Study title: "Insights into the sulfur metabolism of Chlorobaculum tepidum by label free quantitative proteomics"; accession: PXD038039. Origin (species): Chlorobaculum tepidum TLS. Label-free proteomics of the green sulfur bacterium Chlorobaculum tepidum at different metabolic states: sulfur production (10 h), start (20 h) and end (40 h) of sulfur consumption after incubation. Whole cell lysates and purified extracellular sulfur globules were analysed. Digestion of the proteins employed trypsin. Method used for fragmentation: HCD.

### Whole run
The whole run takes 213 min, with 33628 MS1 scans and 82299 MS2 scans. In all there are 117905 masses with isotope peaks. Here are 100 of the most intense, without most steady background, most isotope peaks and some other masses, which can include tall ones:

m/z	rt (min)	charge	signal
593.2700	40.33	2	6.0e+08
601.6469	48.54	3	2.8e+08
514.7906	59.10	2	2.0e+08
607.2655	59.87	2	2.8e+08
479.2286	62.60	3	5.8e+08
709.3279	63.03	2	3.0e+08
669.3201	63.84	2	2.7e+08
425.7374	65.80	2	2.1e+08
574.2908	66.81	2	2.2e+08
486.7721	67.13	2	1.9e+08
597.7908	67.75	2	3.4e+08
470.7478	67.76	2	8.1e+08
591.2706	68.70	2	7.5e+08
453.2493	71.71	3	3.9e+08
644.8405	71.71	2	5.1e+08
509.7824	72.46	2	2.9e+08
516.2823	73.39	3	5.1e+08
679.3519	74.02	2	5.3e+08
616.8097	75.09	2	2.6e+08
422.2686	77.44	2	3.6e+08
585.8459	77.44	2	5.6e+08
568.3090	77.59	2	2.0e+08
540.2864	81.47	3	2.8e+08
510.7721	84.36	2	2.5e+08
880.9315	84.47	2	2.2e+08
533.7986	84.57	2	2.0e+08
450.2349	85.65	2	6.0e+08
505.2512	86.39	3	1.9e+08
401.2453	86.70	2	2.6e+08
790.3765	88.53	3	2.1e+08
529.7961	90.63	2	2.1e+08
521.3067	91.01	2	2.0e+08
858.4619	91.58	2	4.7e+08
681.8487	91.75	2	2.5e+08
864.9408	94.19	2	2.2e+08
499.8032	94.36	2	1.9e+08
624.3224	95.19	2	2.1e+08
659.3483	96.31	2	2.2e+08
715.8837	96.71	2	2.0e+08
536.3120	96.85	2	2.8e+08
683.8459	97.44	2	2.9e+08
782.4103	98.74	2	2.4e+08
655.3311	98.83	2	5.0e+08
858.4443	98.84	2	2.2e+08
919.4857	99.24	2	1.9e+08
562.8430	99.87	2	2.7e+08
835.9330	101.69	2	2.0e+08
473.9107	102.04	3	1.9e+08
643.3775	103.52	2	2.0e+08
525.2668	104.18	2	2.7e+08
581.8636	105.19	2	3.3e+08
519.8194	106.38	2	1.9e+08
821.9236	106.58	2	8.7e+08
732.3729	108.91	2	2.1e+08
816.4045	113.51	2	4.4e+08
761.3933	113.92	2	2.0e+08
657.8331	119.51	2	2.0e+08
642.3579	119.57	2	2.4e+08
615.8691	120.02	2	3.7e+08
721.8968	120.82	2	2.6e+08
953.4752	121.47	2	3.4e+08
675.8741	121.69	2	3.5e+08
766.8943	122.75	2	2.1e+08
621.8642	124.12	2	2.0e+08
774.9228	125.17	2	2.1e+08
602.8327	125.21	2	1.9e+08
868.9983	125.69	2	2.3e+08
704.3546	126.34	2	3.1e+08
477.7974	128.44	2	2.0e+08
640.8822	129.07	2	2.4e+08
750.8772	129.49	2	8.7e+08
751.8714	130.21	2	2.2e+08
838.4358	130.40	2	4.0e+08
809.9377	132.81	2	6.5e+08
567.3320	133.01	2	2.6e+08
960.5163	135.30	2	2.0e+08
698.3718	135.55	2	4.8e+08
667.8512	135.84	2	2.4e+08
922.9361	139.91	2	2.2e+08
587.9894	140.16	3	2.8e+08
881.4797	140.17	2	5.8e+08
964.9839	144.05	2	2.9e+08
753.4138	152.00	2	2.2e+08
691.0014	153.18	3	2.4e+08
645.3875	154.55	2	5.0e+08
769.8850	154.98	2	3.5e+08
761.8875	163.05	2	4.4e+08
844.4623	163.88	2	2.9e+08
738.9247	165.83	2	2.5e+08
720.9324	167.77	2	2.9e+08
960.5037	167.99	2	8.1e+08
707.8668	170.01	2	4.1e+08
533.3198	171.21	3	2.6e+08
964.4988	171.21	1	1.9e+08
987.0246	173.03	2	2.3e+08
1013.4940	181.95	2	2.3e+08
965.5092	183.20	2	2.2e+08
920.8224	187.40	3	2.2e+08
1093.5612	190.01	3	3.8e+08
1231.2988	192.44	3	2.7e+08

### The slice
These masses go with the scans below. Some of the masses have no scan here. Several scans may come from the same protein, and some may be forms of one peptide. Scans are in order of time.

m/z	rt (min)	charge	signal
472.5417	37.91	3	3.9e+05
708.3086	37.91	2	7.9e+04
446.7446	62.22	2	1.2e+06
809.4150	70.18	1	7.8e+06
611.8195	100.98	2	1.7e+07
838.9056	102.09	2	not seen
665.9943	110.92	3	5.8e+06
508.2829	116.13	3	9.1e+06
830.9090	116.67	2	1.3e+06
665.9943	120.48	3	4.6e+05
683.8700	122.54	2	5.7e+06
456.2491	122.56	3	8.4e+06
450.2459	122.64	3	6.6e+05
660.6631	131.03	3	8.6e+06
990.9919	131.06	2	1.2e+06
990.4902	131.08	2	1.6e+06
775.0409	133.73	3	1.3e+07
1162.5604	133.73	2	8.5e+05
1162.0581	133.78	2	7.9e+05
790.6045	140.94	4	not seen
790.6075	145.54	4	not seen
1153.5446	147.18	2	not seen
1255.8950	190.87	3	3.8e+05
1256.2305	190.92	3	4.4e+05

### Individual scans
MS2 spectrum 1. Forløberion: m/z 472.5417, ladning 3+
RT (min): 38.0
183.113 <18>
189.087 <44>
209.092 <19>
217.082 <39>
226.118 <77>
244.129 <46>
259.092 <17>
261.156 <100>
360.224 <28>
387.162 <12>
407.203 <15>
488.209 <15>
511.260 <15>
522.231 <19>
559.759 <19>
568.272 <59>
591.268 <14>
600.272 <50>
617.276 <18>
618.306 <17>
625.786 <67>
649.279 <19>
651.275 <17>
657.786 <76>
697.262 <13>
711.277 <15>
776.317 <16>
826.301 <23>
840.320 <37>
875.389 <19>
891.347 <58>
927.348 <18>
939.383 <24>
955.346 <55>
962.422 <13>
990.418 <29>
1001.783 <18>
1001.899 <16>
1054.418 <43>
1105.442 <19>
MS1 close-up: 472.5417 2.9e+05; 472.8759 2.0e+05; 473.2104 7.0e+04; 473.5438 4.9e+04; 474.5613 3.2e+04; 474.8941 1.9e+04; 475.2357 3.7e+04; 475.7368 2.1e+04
Putative peptide: TDDRYM(+15.99)EEVNK
Confidence in the match: near certain, 99%
Source protein: Coproporphyrinogen-III oxidase (hemN, Q8KFF5)
Marked peaks: 189.087 -> a2, 217.082 -> b2, 244.129 -> y2-NH3, 261.156 -> y2, 360.224 -> y3, 387.162 -> internal DDR, 488.209 -> b4, 568.272 -> y9-CH4SO 2+, 591.268 -> y9-H2O 2+, 600.272 -> y9 2+, 618.306 -> y5, 625.786 -> y10-CH4SO 2+, 649.279 -> y10-NH3 2+, 651.275 -> b5, 657.786 -> y10 2+, 927.348 -> b7

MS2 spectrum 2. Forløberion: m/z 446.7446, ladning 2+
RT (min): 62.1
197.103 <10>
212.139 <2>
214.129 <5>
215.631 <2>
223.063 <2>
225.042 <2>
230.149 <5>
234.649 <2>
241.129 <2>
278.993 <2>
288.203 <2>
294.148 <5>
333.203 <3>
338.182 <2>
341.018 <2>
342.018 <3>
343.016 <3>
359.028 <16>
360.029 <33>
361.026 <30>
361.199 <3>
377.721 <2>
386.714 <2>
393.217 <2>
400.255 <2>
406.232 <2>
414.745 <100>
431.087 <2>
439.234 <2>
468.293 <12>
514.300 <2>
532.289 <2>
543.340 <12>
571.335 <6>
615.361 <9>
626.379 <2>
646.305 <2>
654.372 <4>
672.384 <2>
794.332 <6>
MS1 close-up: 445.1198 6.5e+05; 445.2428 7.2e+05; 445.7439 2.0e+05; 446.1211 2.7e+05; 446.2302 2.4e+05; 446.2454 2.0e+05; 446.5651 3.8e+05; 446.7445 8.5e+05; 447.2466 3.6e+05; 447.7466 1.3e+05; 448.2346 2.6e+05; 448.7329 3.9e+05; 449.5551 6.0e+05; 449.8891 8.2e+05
Putative peptide: GRFPIM(+15.99)R
Confidence in the match: very likely, 90%
Source protein: Coproporphyrinogen-III oxidase (hemN, Q8KFF5)
Marked peaks: 197.103 -> b2-NH3, 214.129 -> b2, 333.203 -> a3, 361.199 -> b3, 414.745 -> p-CH4SO 2+, 468.293 -> y4-CH4SO, 532.289 -> y4, 543.340 -> a5, 571.335 -> b5, 615.361 -> y5-CH4SO, 654.372 -> b6-CH4SO

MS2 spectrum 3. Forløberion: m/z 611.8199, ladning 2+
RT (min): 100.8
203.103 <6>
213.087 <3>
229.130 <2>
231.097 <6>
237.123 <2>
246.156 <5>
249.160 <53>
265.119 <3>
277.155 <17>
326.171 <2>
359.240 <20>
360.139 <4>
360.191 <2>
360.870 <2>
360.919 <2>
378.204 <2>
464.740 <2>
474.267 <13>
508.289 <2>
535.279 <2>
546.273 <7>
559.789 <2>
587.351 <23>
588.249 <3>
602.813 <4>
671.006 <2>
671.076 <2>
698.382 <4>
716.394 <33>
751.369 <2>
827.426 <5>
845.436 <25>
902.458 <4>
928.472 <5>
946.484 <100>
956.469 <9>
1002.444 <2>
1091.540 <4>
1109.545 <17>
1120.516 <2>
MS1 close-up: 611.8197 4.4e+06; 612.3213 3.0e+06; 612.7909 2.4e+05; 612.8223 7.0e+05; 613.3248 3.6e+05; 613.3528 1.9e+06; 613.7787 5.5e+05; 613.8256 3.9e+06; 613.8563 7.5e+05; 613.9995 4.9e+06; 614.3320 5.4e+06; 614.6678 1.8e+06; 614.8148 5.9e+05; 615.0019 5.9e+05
Putative peptide: LYTEELDIAR
Confidence in the match: near certain, 99%
Source protein: Coproporphyrinogen-III oxidase (hemN, Q8KFF5)
Marked peaks: 203.103 -> internal TE-CO, 213.087 -> internal TE-H2O, 229.130 -> y2-NH3, 231.097 -> internal TE, 237.123 -> internal YT-CO, 246.156 -> y2, 249.160 -> a2, 265.119 -> internal YT, 277.155 -> b2, 359.240 -> y3, 360.139 -> internal TEE, 360.191 -> b3-H2O, 378.204 -> b3, 464.740 -> y8-H2O 2+, 474.267 -> y4, 546.273 -> y9-H2O 2+, 587.351 -> y5, 602.813 -> p-H2O 2+, 698.382 -> y6-H2O, 716.394 -> y6, 827.426 -> y7-H2O, 845.436 -> y7, 928.472 -> y8-H2O, 946.484 -> y8, 1091.540 -> y9-H2O, 1109.545 -> y9

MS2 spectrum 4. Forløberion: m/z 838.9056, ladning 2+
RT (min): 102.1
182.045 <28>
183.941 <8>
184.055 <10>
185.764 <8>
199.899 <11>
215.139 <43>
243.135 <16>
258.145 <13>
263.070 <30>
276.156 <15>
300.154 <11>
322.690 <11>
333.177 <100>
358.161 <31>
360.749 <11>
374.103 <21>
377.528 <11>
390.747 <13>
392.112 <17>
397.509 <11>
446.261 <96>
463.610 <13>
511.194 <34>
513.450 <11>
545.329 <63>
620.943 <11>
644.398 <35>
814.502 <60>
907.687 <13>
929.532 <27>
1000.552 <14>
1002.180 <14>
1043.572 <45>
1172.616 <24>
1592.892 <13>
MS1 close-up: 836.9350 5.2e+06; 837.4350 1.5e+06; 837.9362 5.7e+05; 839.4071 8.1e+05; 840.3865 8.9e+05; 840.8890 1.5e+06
Putative peptide: LEDM(+15.99)ENDGIVVLGEK
Confidence in the match: near certain, 99%
Source protein: Coproporphyrinogen-III oxidase (hemN, Q8KFF5)
Marked peaks: 215.139 -> a2, 243.135 -> b2, 258.145 -> y2-H2O, 263.070 -> internal DM(+15.99), 276.156 -> y2, 300.154 -> internal LGE, 333.177 -> y3, 358.161 -> b3, 374.103 -> internal EDM(+15.99)-H2O, 392.112 -> internal EDM(+15.99), 446.261 -> y4, 545.329 -> y5, 644.398 -> y6, 814.502 -> y8, 929.532 -> y9, 1043.572 -> y10, 1172.616 -> y11

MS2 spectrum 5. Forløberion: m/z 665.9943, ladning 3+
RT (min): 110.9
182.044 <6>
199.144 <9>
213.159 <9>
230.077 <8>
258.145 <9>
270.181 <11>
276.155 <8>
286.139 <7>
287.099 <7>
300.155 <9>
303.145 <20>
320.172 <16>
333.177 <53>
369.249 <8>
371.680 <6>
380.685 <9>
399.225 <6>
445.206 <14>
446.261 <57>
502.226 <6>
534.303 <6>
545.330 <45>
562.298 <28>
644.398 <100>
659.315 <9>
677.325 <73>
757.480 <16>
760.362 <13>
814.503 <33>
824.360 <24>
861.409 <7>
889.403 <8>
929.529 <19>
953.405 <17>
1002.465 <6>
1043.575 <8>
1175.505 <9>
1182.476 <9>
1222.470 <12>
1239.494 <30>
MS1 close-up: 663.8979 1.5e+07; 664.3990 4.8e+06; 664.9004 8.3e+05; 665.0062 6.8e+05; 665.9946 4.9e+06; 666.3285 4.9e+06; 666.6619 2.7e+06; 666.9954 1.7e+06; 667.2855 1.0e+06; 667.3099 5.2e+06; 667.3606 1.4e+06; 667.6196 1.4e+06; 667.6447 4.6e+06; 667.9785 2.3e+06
Against scan 4, the neutral mass is about 319.16 Da heavier. Recurring here: scan 4's y2, y3, y4, y5, y6, y8, y9 and y10. Shifted by that mass: scan 4's b2 to 562.298 (b4 here), b3 to 677.325 (b5 here).
Putative peptide: YRLEDM(+15.99)ENDGIVVLGEK
Confidence in the match: near certain, 99%
Source protein: Coproporphyrinogen-III oxidase (hemN, Q8KFF5)
Marked peaks: 199.144 -> internal VV, 213.159 -> internal IV, 230.077 -> internal ND, 258.145 -> y2-H2O, 270.181 -> internal GIV, 276.155 -> y2, 286.139 -> internal DGI, 287.099 -> internal NDG, 300.155 -> internal LGE, 303.145 -> b2-NH3, 320.172 -> b2, 333.177 -> y3, 369.249 -> internal GIVV, 399.225 -> internal VLGE, 446.261 -> y4, 534.303 -> a4, 545.330 -> y5, 562.298 -> b4, 644.398 -> y6, 659.315 -> b5-H2O, 677.325 -> b5, 757.480 -> y7, 760.362 -> b6-CH4SO, 814.503 -> y8, 824.360 -> b6, 889.403 -> b7-CH4SO, 929.529 -> y9, 953.405 -> b7, 1043.575 -> y10, 1182.476 -> b9, 1222.470 -> b10-NH3, 1239.494 -> b10

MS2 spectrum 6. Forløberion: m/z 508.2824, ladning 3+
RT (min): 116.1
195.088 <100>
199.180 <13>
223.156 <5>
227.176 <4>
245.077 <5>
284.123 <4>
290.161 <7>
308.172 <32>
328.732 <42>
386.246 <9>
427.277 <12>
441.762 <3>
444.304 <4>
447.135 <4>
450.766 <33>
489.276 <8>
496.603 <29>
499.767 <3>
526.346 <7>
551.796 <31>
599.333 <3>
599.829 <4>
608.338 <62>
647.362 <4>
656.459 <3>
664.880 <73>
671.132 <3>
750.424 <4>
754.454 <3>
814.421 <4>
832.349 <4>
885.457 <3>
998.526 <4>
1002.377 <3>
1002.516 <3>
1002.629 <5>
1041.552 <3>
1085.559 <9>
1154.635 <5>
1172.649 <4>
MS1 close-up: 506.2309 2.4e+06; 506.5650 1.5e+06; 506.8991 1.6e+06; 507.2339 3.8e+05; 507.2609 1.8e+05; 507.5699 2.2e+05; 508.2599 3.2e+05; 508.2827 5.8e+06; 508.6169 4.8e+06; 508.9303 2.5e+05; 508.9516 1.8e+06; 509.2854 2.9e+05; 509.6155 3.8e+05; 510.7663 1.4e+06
Putative peptide: GHLLSDEDLVLRR
Confidence in the match: near certain, 99%
Source protein: Coproporphyrinogen-III oxidase (hemN, Q8KFF5)
Marked peaks: 195.088 -> b2, 199.180 -> internal LL-CO, 227.176 -> internal LL, 245.077 -> internal DE, 290.161 -> b3-H2O, 308.172 -> b3, 328.732 -> y5 2+, 386.246 -> y6 2+, 427.277 -> y3-NH3, 441.762 -> y7-H2O 2+, 444.304 -> y3, 447.135 -> internal SDED, 450.766 -> y7 2+, 489.276 -> y12 3+, 499.767 -> y8-NH3 2+, 526.346 -> y4-NH3, 551.796 -> y9 2+, 599.333 -> y10-H2O 2+, 599.829 -> y10-NH3 2+, 608.338 -> y10 2+, 656.459 -> y5, 664.880 -> y11 2+, 754.454 -> y6-NH3, 998.526 -> y8-NH3, 1085.559 -> y9-NH3

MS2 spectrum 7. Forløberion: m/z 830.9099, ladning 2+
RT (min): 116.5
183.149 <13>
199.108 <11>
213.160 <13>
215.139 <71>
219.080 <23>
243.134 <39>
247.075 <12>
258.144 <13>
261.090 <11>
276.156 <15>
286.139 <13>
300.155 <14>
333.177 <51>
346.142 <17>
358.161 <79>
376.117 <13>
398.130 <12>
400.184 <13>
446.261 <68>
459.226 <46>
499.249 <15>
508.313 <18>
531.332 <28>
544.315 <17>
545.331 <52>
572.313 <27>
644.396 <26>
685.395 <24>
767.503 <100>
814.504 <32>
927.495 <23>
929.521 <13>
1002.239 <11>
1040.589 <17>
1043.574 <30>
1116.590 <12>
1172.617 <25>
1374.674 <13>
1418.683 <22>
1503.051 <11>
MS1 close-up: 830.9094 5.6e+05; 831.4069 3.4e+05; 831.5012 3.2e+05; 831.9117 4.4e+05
Relative to scan 4, the neutral mass is about 15.99 Da lighter. Shared peaks include that scan's y2, y3, y4, y5, y6, y8, y10 and y11.
Putative peptide: LEDMENDGIVVLGEK
Confidence in the match: near certain, 99%
Source protein: Coproporphyrinogen-III oxidase (hemN, Q8KFF5)
Marked peaks: 213.160 -> internal IV, 215.139 -> a2, 219.080 -> internal DM-CO, 243.134 -> b2, 247.075 -> internal DM, 258.144 -> y2-H2O, 261.090 -> internal ME, 276.156 -> y2, 286.139 -> internal DGI, 300.155 -> internal LGE, 333.177 -> y3, 358.161 -> b3, 376.117 -> internal EDM, 400.184 -> internal NDGI, 446.261 -> y4, 545.331 -> y5, 644.396 -> y6, 814.504 -> y8, 1043.574 -> y10, 1172.617 -> y11, 1418.683 -> y13

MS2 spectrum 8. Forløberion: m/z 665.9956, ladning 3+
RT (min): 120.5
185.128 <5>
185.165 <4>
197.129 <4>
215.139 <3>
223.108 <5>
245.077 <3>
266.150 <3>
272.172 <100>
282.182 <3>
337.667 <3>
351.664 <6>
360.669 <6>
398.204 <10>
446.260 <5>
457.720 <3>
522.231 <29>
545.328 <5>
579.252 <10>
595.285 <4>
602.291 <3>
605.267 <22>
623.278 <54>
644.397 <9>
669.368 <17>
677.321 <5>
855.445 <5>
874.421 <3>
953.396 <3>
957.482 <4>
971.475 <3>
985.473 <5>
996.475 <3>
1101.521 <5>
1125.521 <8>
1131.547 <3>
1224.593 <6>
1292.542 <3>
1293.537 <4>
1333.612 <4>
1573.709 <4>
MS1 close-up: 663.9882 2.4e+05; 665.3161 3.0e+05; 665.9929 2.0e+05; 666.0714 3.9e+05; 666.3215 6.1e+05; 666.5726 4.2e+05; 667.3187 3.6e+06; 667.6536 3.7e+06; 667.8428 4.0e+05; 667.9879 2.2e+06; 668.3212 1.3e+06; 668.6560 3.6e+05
The same precursor as scan 5, but 10 min later. Recurring here: that scan's b5, b7, y4, y5 and y6.
Putative peptide: YRLEDM(+15.99)ENDGIVVLGEK
Confidence in the match: very likely, 90%
Source protein: Coproporphyrinogen-III oxidase (hemN, Q8KFF5)
Marked peaks: 446.260 -> y4, 545.328 -> y5, 644.397 -> y6, 677.321 -> b5, 953.396 -> b7

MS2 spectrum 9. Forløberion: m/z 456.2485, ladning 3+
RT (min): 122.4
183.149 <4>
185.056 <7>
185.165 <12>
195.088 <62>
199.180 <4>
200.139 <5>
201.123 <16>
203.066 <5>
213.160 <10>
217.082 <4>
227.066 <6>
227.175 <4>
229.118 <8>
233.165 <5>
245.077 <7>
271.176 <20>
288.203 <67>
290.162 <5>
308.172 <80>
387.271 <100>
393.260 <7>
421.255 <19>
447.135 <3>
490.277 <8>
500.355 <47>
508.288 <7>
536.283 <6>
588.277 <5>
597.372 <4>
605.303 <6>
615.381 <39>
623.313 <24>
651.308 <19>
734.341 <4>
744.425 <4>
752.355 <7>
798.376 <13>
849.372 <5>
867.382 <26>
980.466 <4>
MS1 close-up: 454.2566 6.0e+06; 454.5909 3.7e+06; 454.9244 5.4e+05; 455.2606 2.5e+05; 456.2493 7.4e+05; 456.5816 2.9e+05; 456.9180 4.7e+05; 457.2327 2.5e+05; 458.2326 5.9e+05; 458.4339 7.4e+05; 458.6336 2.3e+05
Against scan 6, this peptide measures about 156.10 Da lighter. Recurring here: scan 6's b2 and b3. Moved by the same mass: that scan's y3 to 288.203 (y2 here), y5 to 500.355 (y4 here).
Putative peptide: GHLLSDEDLVLR
Confidence in the match: near certain, 99%
Source protein: Coproporphyrinogen-III oxidase (hemN, Q8KFF5)
Marked peaks: 185.056 -> internal SD-H2O, 185.165 -> internal LV-CO, 195.088 -> b2, 199.180 -> internal LL-CO, 201.123 -> internal LS, 203.066 -> internal SD, 213.160 -> internal LV, 217.082 -> internal DE-CO, 227.066 -> internal DE-H2O, 227.175 -> internal LL, 229.118 -> internal DL, 245.077 -> internal DE, 271.176 -> y2-NH3, 288.203 -> y2, 290.162 -> b3-H2O, 308.172 -> b3, 387.271 -> y3, 393.260 -> a4, 421.255 -> b4, 447.135 -> internal SDED, 490.277 -> b5-H2O, 500.355 -> y4, 508.288 -> b5, 597.372 -> y5-H2O, 605.303 -> b6-H2O, 615.381 -> y5, 623.313 -> b6, 734.341 -> b7-H2O, 744.425 -> y6, 752.355 -> b7, 849.372 -> b8-H2O, 867.382 -> b8, 980.466 -> b9

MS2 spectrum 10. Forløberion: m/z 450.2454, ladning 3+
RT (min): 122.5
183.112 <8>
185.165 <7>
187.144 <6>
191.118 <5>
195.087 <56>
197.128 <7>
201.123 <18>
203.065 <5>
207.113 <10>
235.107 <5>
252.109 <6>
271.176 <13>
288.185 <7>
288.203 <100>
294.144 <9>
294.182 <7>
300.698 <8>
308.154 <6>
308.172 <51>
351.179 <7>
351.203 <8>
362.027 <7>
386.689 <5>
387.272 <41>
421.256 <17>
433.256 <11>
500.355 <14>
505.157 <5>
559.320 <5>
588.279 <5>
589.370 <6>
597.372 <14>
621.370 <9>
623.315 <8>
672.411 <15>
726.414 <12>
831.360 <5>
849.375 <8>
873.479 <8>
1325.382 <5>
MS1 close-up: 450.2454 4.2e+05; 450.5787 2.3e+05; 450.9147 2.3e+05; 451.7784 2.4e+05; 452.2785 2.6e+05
Against scan 9, this peptide measures about 18.01 Da lighter. The peaks in common include scan 9's b2, b3, b4, b6, y2, y3 and y4. Moved by the same mass: that scan's b8 to 849.375, y5 to 597.372, y6 to 726.414.
Putative peptide: GHLLSDED(-18.01)LVLR
Confidence in the match: very likely, 85%
Source protein: Coproporphyrinogen-III oxidase (hemN, Q8KFF5)
Marked peaks: 183.112 -> internal LS-H2O, 195.087 -> b2, 201.123 -> internal LS, 203.065 -> internal SD, 271.176 -> y2-NH3, 288.203 -> y2, 308.172 -> b3, 387.272 -> y3, 421.256 -> b4, 500.355 -> y4, 597.372 -> y5, 623.315 -> b6, 726.414 -> y6, 831.360 -> b8-H2O, 849.375 -> b8

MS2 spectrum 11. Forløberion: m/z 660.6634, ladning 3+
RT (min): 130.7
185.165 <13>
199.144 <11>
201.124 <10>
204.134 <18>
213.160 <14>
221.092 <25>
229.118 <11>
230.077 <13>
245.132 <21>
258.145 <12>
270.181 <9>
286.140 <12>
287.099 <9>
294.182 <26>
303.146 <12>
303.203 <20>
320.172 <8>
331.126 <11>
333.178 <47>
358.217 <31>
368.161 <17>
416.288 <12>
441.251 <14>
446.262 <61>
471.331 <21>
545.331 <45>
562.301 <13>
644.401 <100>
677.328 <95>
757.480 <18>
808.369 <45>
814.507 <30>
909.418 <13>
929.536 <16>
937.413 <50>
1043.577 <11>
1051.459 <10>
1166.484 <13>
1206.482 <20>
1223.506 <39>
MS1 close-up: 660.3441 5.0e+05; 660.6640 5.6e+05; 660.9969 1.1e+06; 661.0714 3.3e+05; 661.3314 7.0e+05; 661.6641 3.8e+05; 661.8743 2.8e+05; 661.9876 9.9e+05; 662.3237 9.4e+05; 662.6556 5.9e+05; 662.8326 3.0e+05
Against scan 5, this peptide measures about 15.99 Da lighter. Shared peaks include scan 5's y3, y4, y5, y6, y7, y8, y9 and y10. Moved by the same mass: that scan's b6 to 808.369, b7 to 937.413, b9 to 1166.484, b10 to 1223.506.
Putative peptide: YRLEDMENDGIVVLGEK
Confidence in the match: near certain, 99%
Source protein: Coproporphyrinogen-III oxidase (hemN, Q8KFF5)
Marked peaks: 185.165 -> internal IV-CO, 199.144 -> internal VV, 213.160 -> internal IV, 230.077 -> internal ND, 258.145 -> y2-H2O, 270.181 -> internal GIV, 286.140 -> internal DGI, 287.099 -> internal NDG, 303.146 -> b2-NH3, 320.172 -> b2, 333.178 -> y3, 446.262 -> y4, 545.331 -> y5, 562.301 -> b4, 644.401 -> y6, 677.328 -> b5, 757.480 -> y7, 808.369 -> b6, 814.507 -> y8, 909.418 -> a7, 929.536 -> y9, 937.413 -> b7, 1043.577 -> y10, 1051.459 -> b8, 1166.484 -> b9, 1206.482 -> b10-NH3, 1223.506 -> b10

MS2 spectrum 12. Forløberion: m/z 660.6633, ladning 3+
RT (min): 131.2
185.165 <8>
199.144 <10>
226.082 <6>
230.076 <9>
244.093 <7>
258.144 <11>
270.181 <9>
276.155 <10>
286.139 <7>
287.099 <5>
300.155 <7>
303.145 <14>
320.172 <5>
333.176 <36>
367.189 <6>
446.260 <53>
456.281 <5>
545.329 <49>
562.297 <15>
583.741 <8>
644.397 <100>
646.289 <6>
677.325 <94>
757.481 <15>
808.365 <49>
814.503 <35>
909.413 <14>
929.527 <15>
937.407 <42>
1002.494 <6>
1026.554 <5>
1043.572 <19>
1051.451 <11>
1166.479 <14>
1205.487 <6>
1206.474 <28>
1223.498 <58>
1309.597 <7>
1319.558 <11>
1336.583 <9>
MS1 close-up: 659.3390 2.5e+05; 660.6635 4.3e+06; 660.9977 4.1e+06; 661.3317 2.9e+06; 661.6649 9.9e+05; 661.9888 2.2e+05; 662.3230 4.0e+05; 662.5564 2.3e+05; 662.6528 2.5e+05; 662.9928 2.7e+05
The same precursor as scan 11. Recurring here: that scan's y3, y4, y5, y6, y7, y8, y9 and y10.
Putative peptide: YRLEDMENDGIVVLGEK
Confidence in the match: near certain, 99%
Source protein: Coproporphyrinogen-III oxidase (hemN, Q8KFF5)
Marked peaks: 199.144 -> internal VV, 226.082 -> internal EN-H2O, 230.076 -> internal ND, 244.093 -> internal EN, 258.144 -> y2-H2O, 270.181 -> internal GIV, 276.155 -> y2, 286.139 -> internal DGI, 287.099 -> internal NDG, 300.155 -> internal LGE, 303.145 -> b2-NH3, 320.172 -> b2, 333.176 -> y3, 446.260 -> y4, 545.329 -> y5, 562.297 -> b4, 583.741 -> b9 2+, 644.397 -> y6, 677.325 -> b5, 757.481 -> y7, 808.365 -> b6, 814.503 -> y8, 909.413 -> a7, 929.527 -> y9, 937.407 -> b7, 1026.554 -> y10-NH3, 1043.572 -> y10, 1051.451 -> b8, 1166.479 -> b9, 1205.487 -> b10-H2O, 1206.474 -> b10-NH3, 1223.498 -> b10, 1319.558 -> b11-NH3, 1336.583 -> b11

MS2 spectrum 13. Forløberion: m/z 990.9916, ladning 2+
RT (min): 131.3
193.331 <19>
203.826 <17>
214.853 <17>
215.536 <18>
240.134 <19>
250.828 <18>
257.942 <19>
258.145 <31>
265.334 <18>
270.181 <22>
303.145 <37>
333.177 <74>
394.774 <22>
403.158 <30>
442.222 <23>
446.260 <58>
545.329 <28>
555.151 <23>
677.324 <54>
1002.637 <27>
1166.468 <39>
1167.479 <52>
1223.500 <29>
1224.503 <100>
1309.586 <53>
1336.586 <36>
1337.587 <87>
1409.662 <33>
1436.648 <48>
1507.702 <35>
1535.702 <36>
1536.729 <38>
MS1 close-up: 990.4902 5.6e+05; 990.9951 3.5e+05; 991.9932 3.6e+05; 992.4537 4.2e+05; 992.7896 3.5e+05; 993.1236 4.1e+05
Putative peptide: YRLEDMENDGIVVLGEK with an M+1 precursor
Confidence in the match: likely, 75%
Runners-up: YRLEDMEN(+0.98)DGIVVLGEK - long shot, 15%
Deamidation and a 13C precursor both add about 1 Da.
Source protein: Coproporphyrinogen-III oxidase (hemN, Q8KFF5)
Marked peaks (best match): 258.145 -> y2-H2O, 270.181 -> internal GIV, 303.145 -> b2-NH3, 333.177 -> y3, 446.260 -> y4, 545.329 -> y5, 677.324 -> b5, 1166.468 -> b9, 1167.479 -> b9 isotope, 1223.500 -> b10, 1224.503 -> b10 isotope, 1336.586 -> b11, 1337.587 -> b11 isotope

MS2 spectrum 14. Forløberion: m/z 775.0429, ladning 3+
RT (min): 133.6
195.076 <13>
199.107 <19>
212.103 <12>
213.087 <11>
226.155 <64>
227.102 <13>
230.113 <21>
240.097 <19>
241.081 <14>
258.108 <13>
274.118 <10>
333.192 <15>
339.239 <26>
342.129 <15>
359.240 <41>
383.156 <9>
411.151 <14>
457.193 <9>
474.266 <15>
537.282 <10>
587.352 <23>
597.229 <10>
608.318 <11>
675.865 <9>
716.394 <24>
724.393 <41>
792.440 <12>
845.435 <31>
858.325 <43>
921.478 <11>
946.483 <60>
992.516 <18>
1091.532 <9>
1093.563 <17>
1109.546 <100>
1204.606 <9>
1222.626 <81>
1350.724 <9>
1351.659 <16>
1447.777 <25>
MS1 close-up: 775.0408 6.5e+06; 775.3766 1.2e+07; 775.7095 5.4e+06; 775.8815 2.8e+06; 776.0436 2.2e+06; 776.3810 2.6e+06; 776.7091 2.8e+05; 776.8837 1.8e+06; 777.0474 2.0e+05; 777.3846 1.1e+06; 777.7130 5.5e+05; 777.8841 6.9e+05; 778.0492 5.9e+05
Against scan 3, this peptide measures about 1100.48 Da heavier. Recurring here: that scan's y3, y4, y5, y6, y7, y8 and y9.
Putative peptide: QETSWEDPKLYTEELDIAR
Confidence in the match: near certain, 99%
Source protein: Coproporphyrinogen-III oxidase (hemN, Q8KFF5)
Marked peaks: 213.087 -> internal DP, 226.155 -> internal PK, 230.113 -> a2, 240.097 -> b2-H2O, 241.081 -> b2-NH3, 258.108 -> b2, 274.118 -> internal SW, 339.239 -> internal PKL, 342.129 -> b3-NH3, 359.240 -> y3, 474.266 -> y4, 587.352 -> y5, 675.865 -> y11 2+, 716.394 -> y6, 724.393 -> y12 2+, 845.435 -> y7, 858.325 -> b7-H2O, 946.483 -> y8, 1091.532 -> y9-H2O, 1109.546 -> y9, 1222.626 -> y10, 1350.724 -> y11, 1447.777 -> y12
Further peaks fit a co-eluting peptide: TPEETAELAAGFWK, charge 2, m/z 775.38; its peaks: 199.107 -> b2, 333.192 -> y2, 457.193 -> b4, 537.282 -> y4, 608.318 -> y5, 792.440 -> y7, 921.478 -> y8, 992.516 -> y9, 1093.563 -> y10, 1351.659 -> y12

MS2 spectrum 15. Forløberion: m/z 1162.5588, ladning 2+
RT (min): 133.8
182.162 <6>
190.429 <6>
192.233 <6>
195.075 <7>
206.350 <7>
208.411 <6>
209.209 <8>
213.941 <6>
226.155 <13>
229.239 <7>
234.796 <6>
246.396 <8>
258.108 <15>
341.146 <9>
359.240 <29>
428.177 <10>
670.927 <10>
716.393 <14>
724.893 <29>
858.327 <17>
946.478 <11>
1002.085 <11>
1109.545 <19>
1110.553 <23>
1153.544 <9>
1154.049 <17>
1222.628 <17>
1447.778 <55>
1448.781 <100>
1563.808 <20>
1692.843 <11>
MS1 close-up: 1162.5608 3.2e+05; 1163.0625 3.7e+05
Putative peptide: QETSWEDPKLYTEELDIAR with an M+1 precursor
Confidence in the match: very likely, 90%
Source protein: Coproporphyrinogen-III oxidase (hemN, Q8KFF5)
Marked peaks: 226.155 -> internal PK, 258.108 -> b2, 341.146 -> b3-H2O, 359.240 -> y3, 428.177 -> b4-H2O, 716.393 -> y6, 858.327 -> b7-H2O, 946.478 -> y8, 1109.545 -> y9, 1110.553 -> y9 isotope, 1153.544 -> p-NH3 2+, 1154.049 -> p-NH3 2+ isotope, 1222.628 -> y10, 1447.778 -> y12, 1448.781 -> y12 isotope

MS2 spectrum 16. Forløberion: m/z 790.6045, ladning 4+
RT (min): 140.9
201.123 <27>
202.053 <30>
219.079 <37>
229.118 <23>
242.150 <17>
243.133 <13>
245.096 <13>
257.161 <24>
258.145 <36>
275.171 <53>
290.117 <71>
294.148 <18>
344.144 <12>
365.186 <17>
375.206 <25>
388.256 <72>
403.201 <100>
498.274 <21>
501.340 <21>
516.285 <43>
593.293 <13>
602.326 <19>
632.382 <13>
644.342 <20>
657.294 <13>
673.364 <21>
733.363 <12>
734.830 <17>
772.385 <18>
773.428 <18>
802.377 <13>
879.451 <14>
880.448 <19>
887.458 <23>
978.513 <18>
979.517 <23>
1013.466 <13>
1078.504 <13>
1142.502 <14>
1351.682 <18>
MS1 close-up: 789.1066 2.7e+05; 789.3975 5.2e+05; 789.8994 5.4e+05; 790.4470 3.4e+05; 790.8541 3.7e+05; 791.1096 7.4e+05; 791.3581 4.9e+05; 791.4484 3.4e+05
Putative peptide: AM(+15.99)LESIGYHEVGMDHFAIEGDALYEAM(+15.99)K
Confidence in the match: toss-up, 60%
Source protein: Coproporphyrinogen-III oxidase (hemN, Q8KFF5), if the peptide is right
Marked peaks: 219.079 -> b2, 294.148 -> y2, 365.186 -> y3, 593.293 -> y5-CH4SO, 657.294 -> y5, 1013.466 -> y9, 1078.504 -> y10-CH4SO, 1142.502 -> y10

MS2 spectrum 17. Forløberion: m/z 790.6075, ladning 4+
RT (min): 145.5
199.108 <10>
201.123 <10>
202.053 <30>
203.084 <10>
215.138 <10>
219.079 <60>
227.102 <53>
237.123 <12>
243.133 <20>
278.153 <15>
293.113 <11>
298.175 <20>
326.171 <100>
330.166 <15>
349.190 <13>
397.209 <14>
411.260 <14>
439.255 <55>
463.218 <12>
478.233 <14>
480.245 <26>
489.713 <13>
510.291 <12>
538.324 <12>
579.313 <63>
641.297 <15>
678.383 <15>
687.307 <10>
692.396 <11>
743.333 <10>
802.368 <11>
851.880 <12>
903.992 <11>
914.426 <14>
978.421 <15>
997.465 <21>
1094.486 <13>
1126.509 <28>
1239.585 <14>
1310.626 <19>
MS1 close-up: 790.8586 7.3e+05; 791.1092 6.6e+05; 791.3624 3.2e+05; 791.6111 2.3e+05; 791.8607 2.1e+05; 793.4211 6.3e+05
Putative peptide: AM(+15.99)LESIGYHEVGM(+15.99)DHFAIEGDALYEAMK
Confidence in the match: very likely, 90%
Source protein: Coproporphyrinogen-III oxidase (hemN, Q8KFF5)
Marked peaks: 219.079 -> b2, 278.153 -> y2, 330.166 -> internal LES, 349.190 -> y3, 397.209 -> b4-CH4SO, 463.218 -> internal DALY, 478.233 -> y4, 641.297 -> y5, 997.465 -> y9, 1126.509 -> y10, 1239.585 -> y11, 1310.626 -> y12

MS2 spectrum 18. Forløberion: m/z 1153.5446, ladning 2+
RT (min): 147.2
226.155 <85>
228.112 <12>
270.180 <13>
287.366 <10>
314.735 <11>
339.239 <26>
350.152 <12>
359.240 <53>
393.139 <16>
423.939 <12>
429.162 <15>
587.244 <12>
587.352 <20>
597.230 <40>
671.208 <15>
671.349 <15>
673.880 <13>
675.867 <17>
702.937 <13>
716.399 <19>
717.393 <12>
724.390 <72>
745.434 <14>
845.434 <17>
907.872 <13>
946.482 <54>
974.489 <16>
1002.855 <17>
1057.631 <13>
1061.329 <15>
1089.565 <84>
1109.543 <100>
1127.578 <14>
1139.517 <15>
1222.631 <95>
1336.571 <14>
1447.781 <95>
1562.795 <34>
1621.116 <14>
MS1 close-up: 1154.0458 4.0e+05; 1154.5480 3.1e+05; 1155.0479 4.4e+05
Relative to scan 14, the neutral mass is about 17.03 Da lighter. Recurring here: that scan's y6, y7, y8, y9, y10, y11 2+, y12 and y12 2+.
Putative peptide: (-17.03)-QETSWEDPKLYTEELDIAR
Confidence in the match: near certain, 99%
Source protein: Coproporphyrinogen-III oxidase (hemN, Q8KFF5)
Marked peaks: 226.155 -> internal PK, 339.239 -> internal PKL, 359.240 -> y3, 429.162 -> b4, 587.352 -> y5, 597.230 -> b5-H2O, 675.867 -> y11 2+, 716.399 -> y6, 724.390 -> y12 2+, 845.434 -> y7, 946.482 -> y8, 1109.543 -> y9, 1222.631 -> y10, 1447.781 -> y12, 1562.795 -> y13

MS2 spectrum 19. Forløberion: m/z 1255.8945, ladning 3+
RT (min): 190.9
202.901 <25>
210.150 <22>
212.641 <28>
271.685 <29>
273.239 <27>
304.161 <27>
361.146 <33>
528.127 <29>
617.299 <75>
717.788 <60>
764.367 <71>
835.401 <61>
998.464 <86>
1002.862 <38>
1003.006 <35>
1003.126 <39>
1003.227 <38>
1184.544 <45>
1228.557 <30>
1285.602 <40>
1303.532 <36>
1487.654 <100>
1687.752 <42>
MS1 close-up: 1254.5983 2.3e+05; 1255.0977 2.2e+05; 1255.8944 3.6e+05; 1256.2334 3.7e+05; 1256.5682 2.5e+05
Putative peptide: NFM(+15.99)GYTENTTQMMLALGASSISDTWYAFAQNER with an M+1 precursor
Confidence in the match: toss-up, 45%
Runners-up: NFMGYTENTTQM(+15.99)MLALGASSISDTWYAFAQNER with an M+1 precursor - toss-up, 40%; NFMGYTENTTQMM(+15.99)LALGASSISDTWYAFAQNER with an M+1 precursor - long shot, 5%
The fragments leave the site open.
Source protein: Coproporphyrinogen-III oxidase (hemN, Q8KFF5)
Marked peaks (best match): 304.161 -> y2, 617.299 -> y5, 764.367 -> y6, 835.401 -> y7, 998.464 -> y8, 1184.544 -> y9, 1285.602 -> y10, 1303.532 -> b11, 1487.654 -> y12, 1687.752 -> y14

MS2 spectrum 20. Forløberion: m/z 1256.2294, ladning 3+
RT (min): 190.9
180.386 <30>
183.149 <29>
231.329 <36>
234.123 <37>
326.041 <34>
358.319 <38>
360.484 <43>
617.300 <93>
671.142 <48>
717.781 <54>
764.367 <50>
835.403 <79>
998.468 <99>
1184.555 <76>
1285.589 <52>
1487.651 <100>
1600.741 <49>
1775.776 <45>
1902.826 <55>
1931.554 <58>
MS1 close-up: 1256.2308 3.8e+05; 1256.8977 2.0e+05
Putative peptide: NFMGYTENTTQM(+15.99)MLALGASSISDTWYAFAQNER with an M+2 precursor
Confidence in the match: toss-up, 45%
Runners-up: NFM(+15.99)GYTENTTQMMLALGASSISDTWYAFAQNER with an M+2 precursor - long shot, 30%; NFMGYTENTTQMM(+15.99)LALGASSISDTWYAFAQNER with an M+2 precursor - long shot, 10%
The fragments leave the site open.
Source protein: Coproporphyrinogen-III oxidase (hemN, Q8KFF5)
Marked peaks (best match): 234.123 -> a2, 617.300 -> y5, 764.367 -> y6, 835.403 -> y7, 998.468 -> y8, 1184.555 -> y9, 1285.589 -> y10, 1487.651 -> y12, 1600.741 -> y13

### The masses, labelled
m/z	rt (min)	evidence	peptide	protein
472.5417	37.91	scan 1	TDDRYM(+15.99)EEVNK	hemN
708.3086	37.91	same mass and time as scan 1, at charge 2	TDDRYM(+15.99)EEVNK	hemN
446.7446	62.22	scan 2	GRFPIM(+15.99)R	hemN
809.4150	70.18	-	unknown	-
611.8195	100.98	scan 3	LYTEELDIAR	hemN
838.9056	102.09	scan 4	LEDM(+15.99)ENDGIVVLGEK	hemN
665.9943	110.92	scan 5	YRLEDM(+15.99)ENDGIVVLGEK	hemN
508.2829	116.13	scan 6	GHLLSDEDLVLRR	hemN
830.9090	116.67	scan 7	LEDMENDGIVVLGEK	hemN
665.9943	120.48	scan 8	YRLEDM(+15.99)ENDGIVVLGEK	hemN
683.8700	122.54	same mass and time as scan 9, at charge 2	GHLLSDEDLVLR	hemN
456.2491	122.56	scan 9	GHLLSDEDLVLR	hemN
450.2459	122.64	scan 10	GHLLSDED(-18.01)LVLR	hemN
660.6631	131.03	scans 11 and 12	YRLEDMENDGIVVLGEK	hemN
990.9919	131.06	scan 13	YRLEDMENDGIVVLGEK with an M+1 precursor (uncertain)	hemN
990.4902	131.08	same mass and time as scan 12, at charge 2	YRLEDMENDGIVVLGEK	hemN
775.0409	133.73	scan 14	QETSWEDPKLYTEELDIAR	hemN
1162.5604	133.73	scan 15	QETSWEDPKLYTEELDIAR with an M+1 precursor	hemN
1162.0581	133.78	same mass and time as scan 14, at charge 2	QETSWEDPKLYTEELDIAR	hemN
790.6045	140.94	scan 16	AM(+15.99)LESIGYHEVGMDHFAIEGDALYEAM(+15.99)K (uncertain)	hemN, if the peptide is right
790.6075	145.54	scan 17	AM(+15.99)LESIGYHEVGM(+15.99)DHFAIEGDALYEAMK	hemN
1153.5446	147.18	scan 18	(-17.03)-QETSWEDPKLYTEELDIAR	hemN
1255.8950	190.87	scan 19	NFM(+15.99)GYTENTTQMMLALGASSISDTWYAFAQNER with an M+1 precursor (site uncertain)	hemN
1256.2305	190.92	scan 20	NFMGYTENTTQM(+15.99)MLALGASSISDTWYAFAQNER with an M+2 precursor (site uncertain)	hemN

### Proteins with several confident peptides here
- Scans 1, 2, 3, 4, 5, 6, 7, 8, 9, 10, 11, 12, 13, 14, 15, 17, 18, 19 and 20: 10 peptides of Coproporphyrinogen-III oxidase (hemN, Q8KFF5). These scans cover residues 279-306, 313-376 and 385-420 of its 476 residues. Scan 16 may belong here too.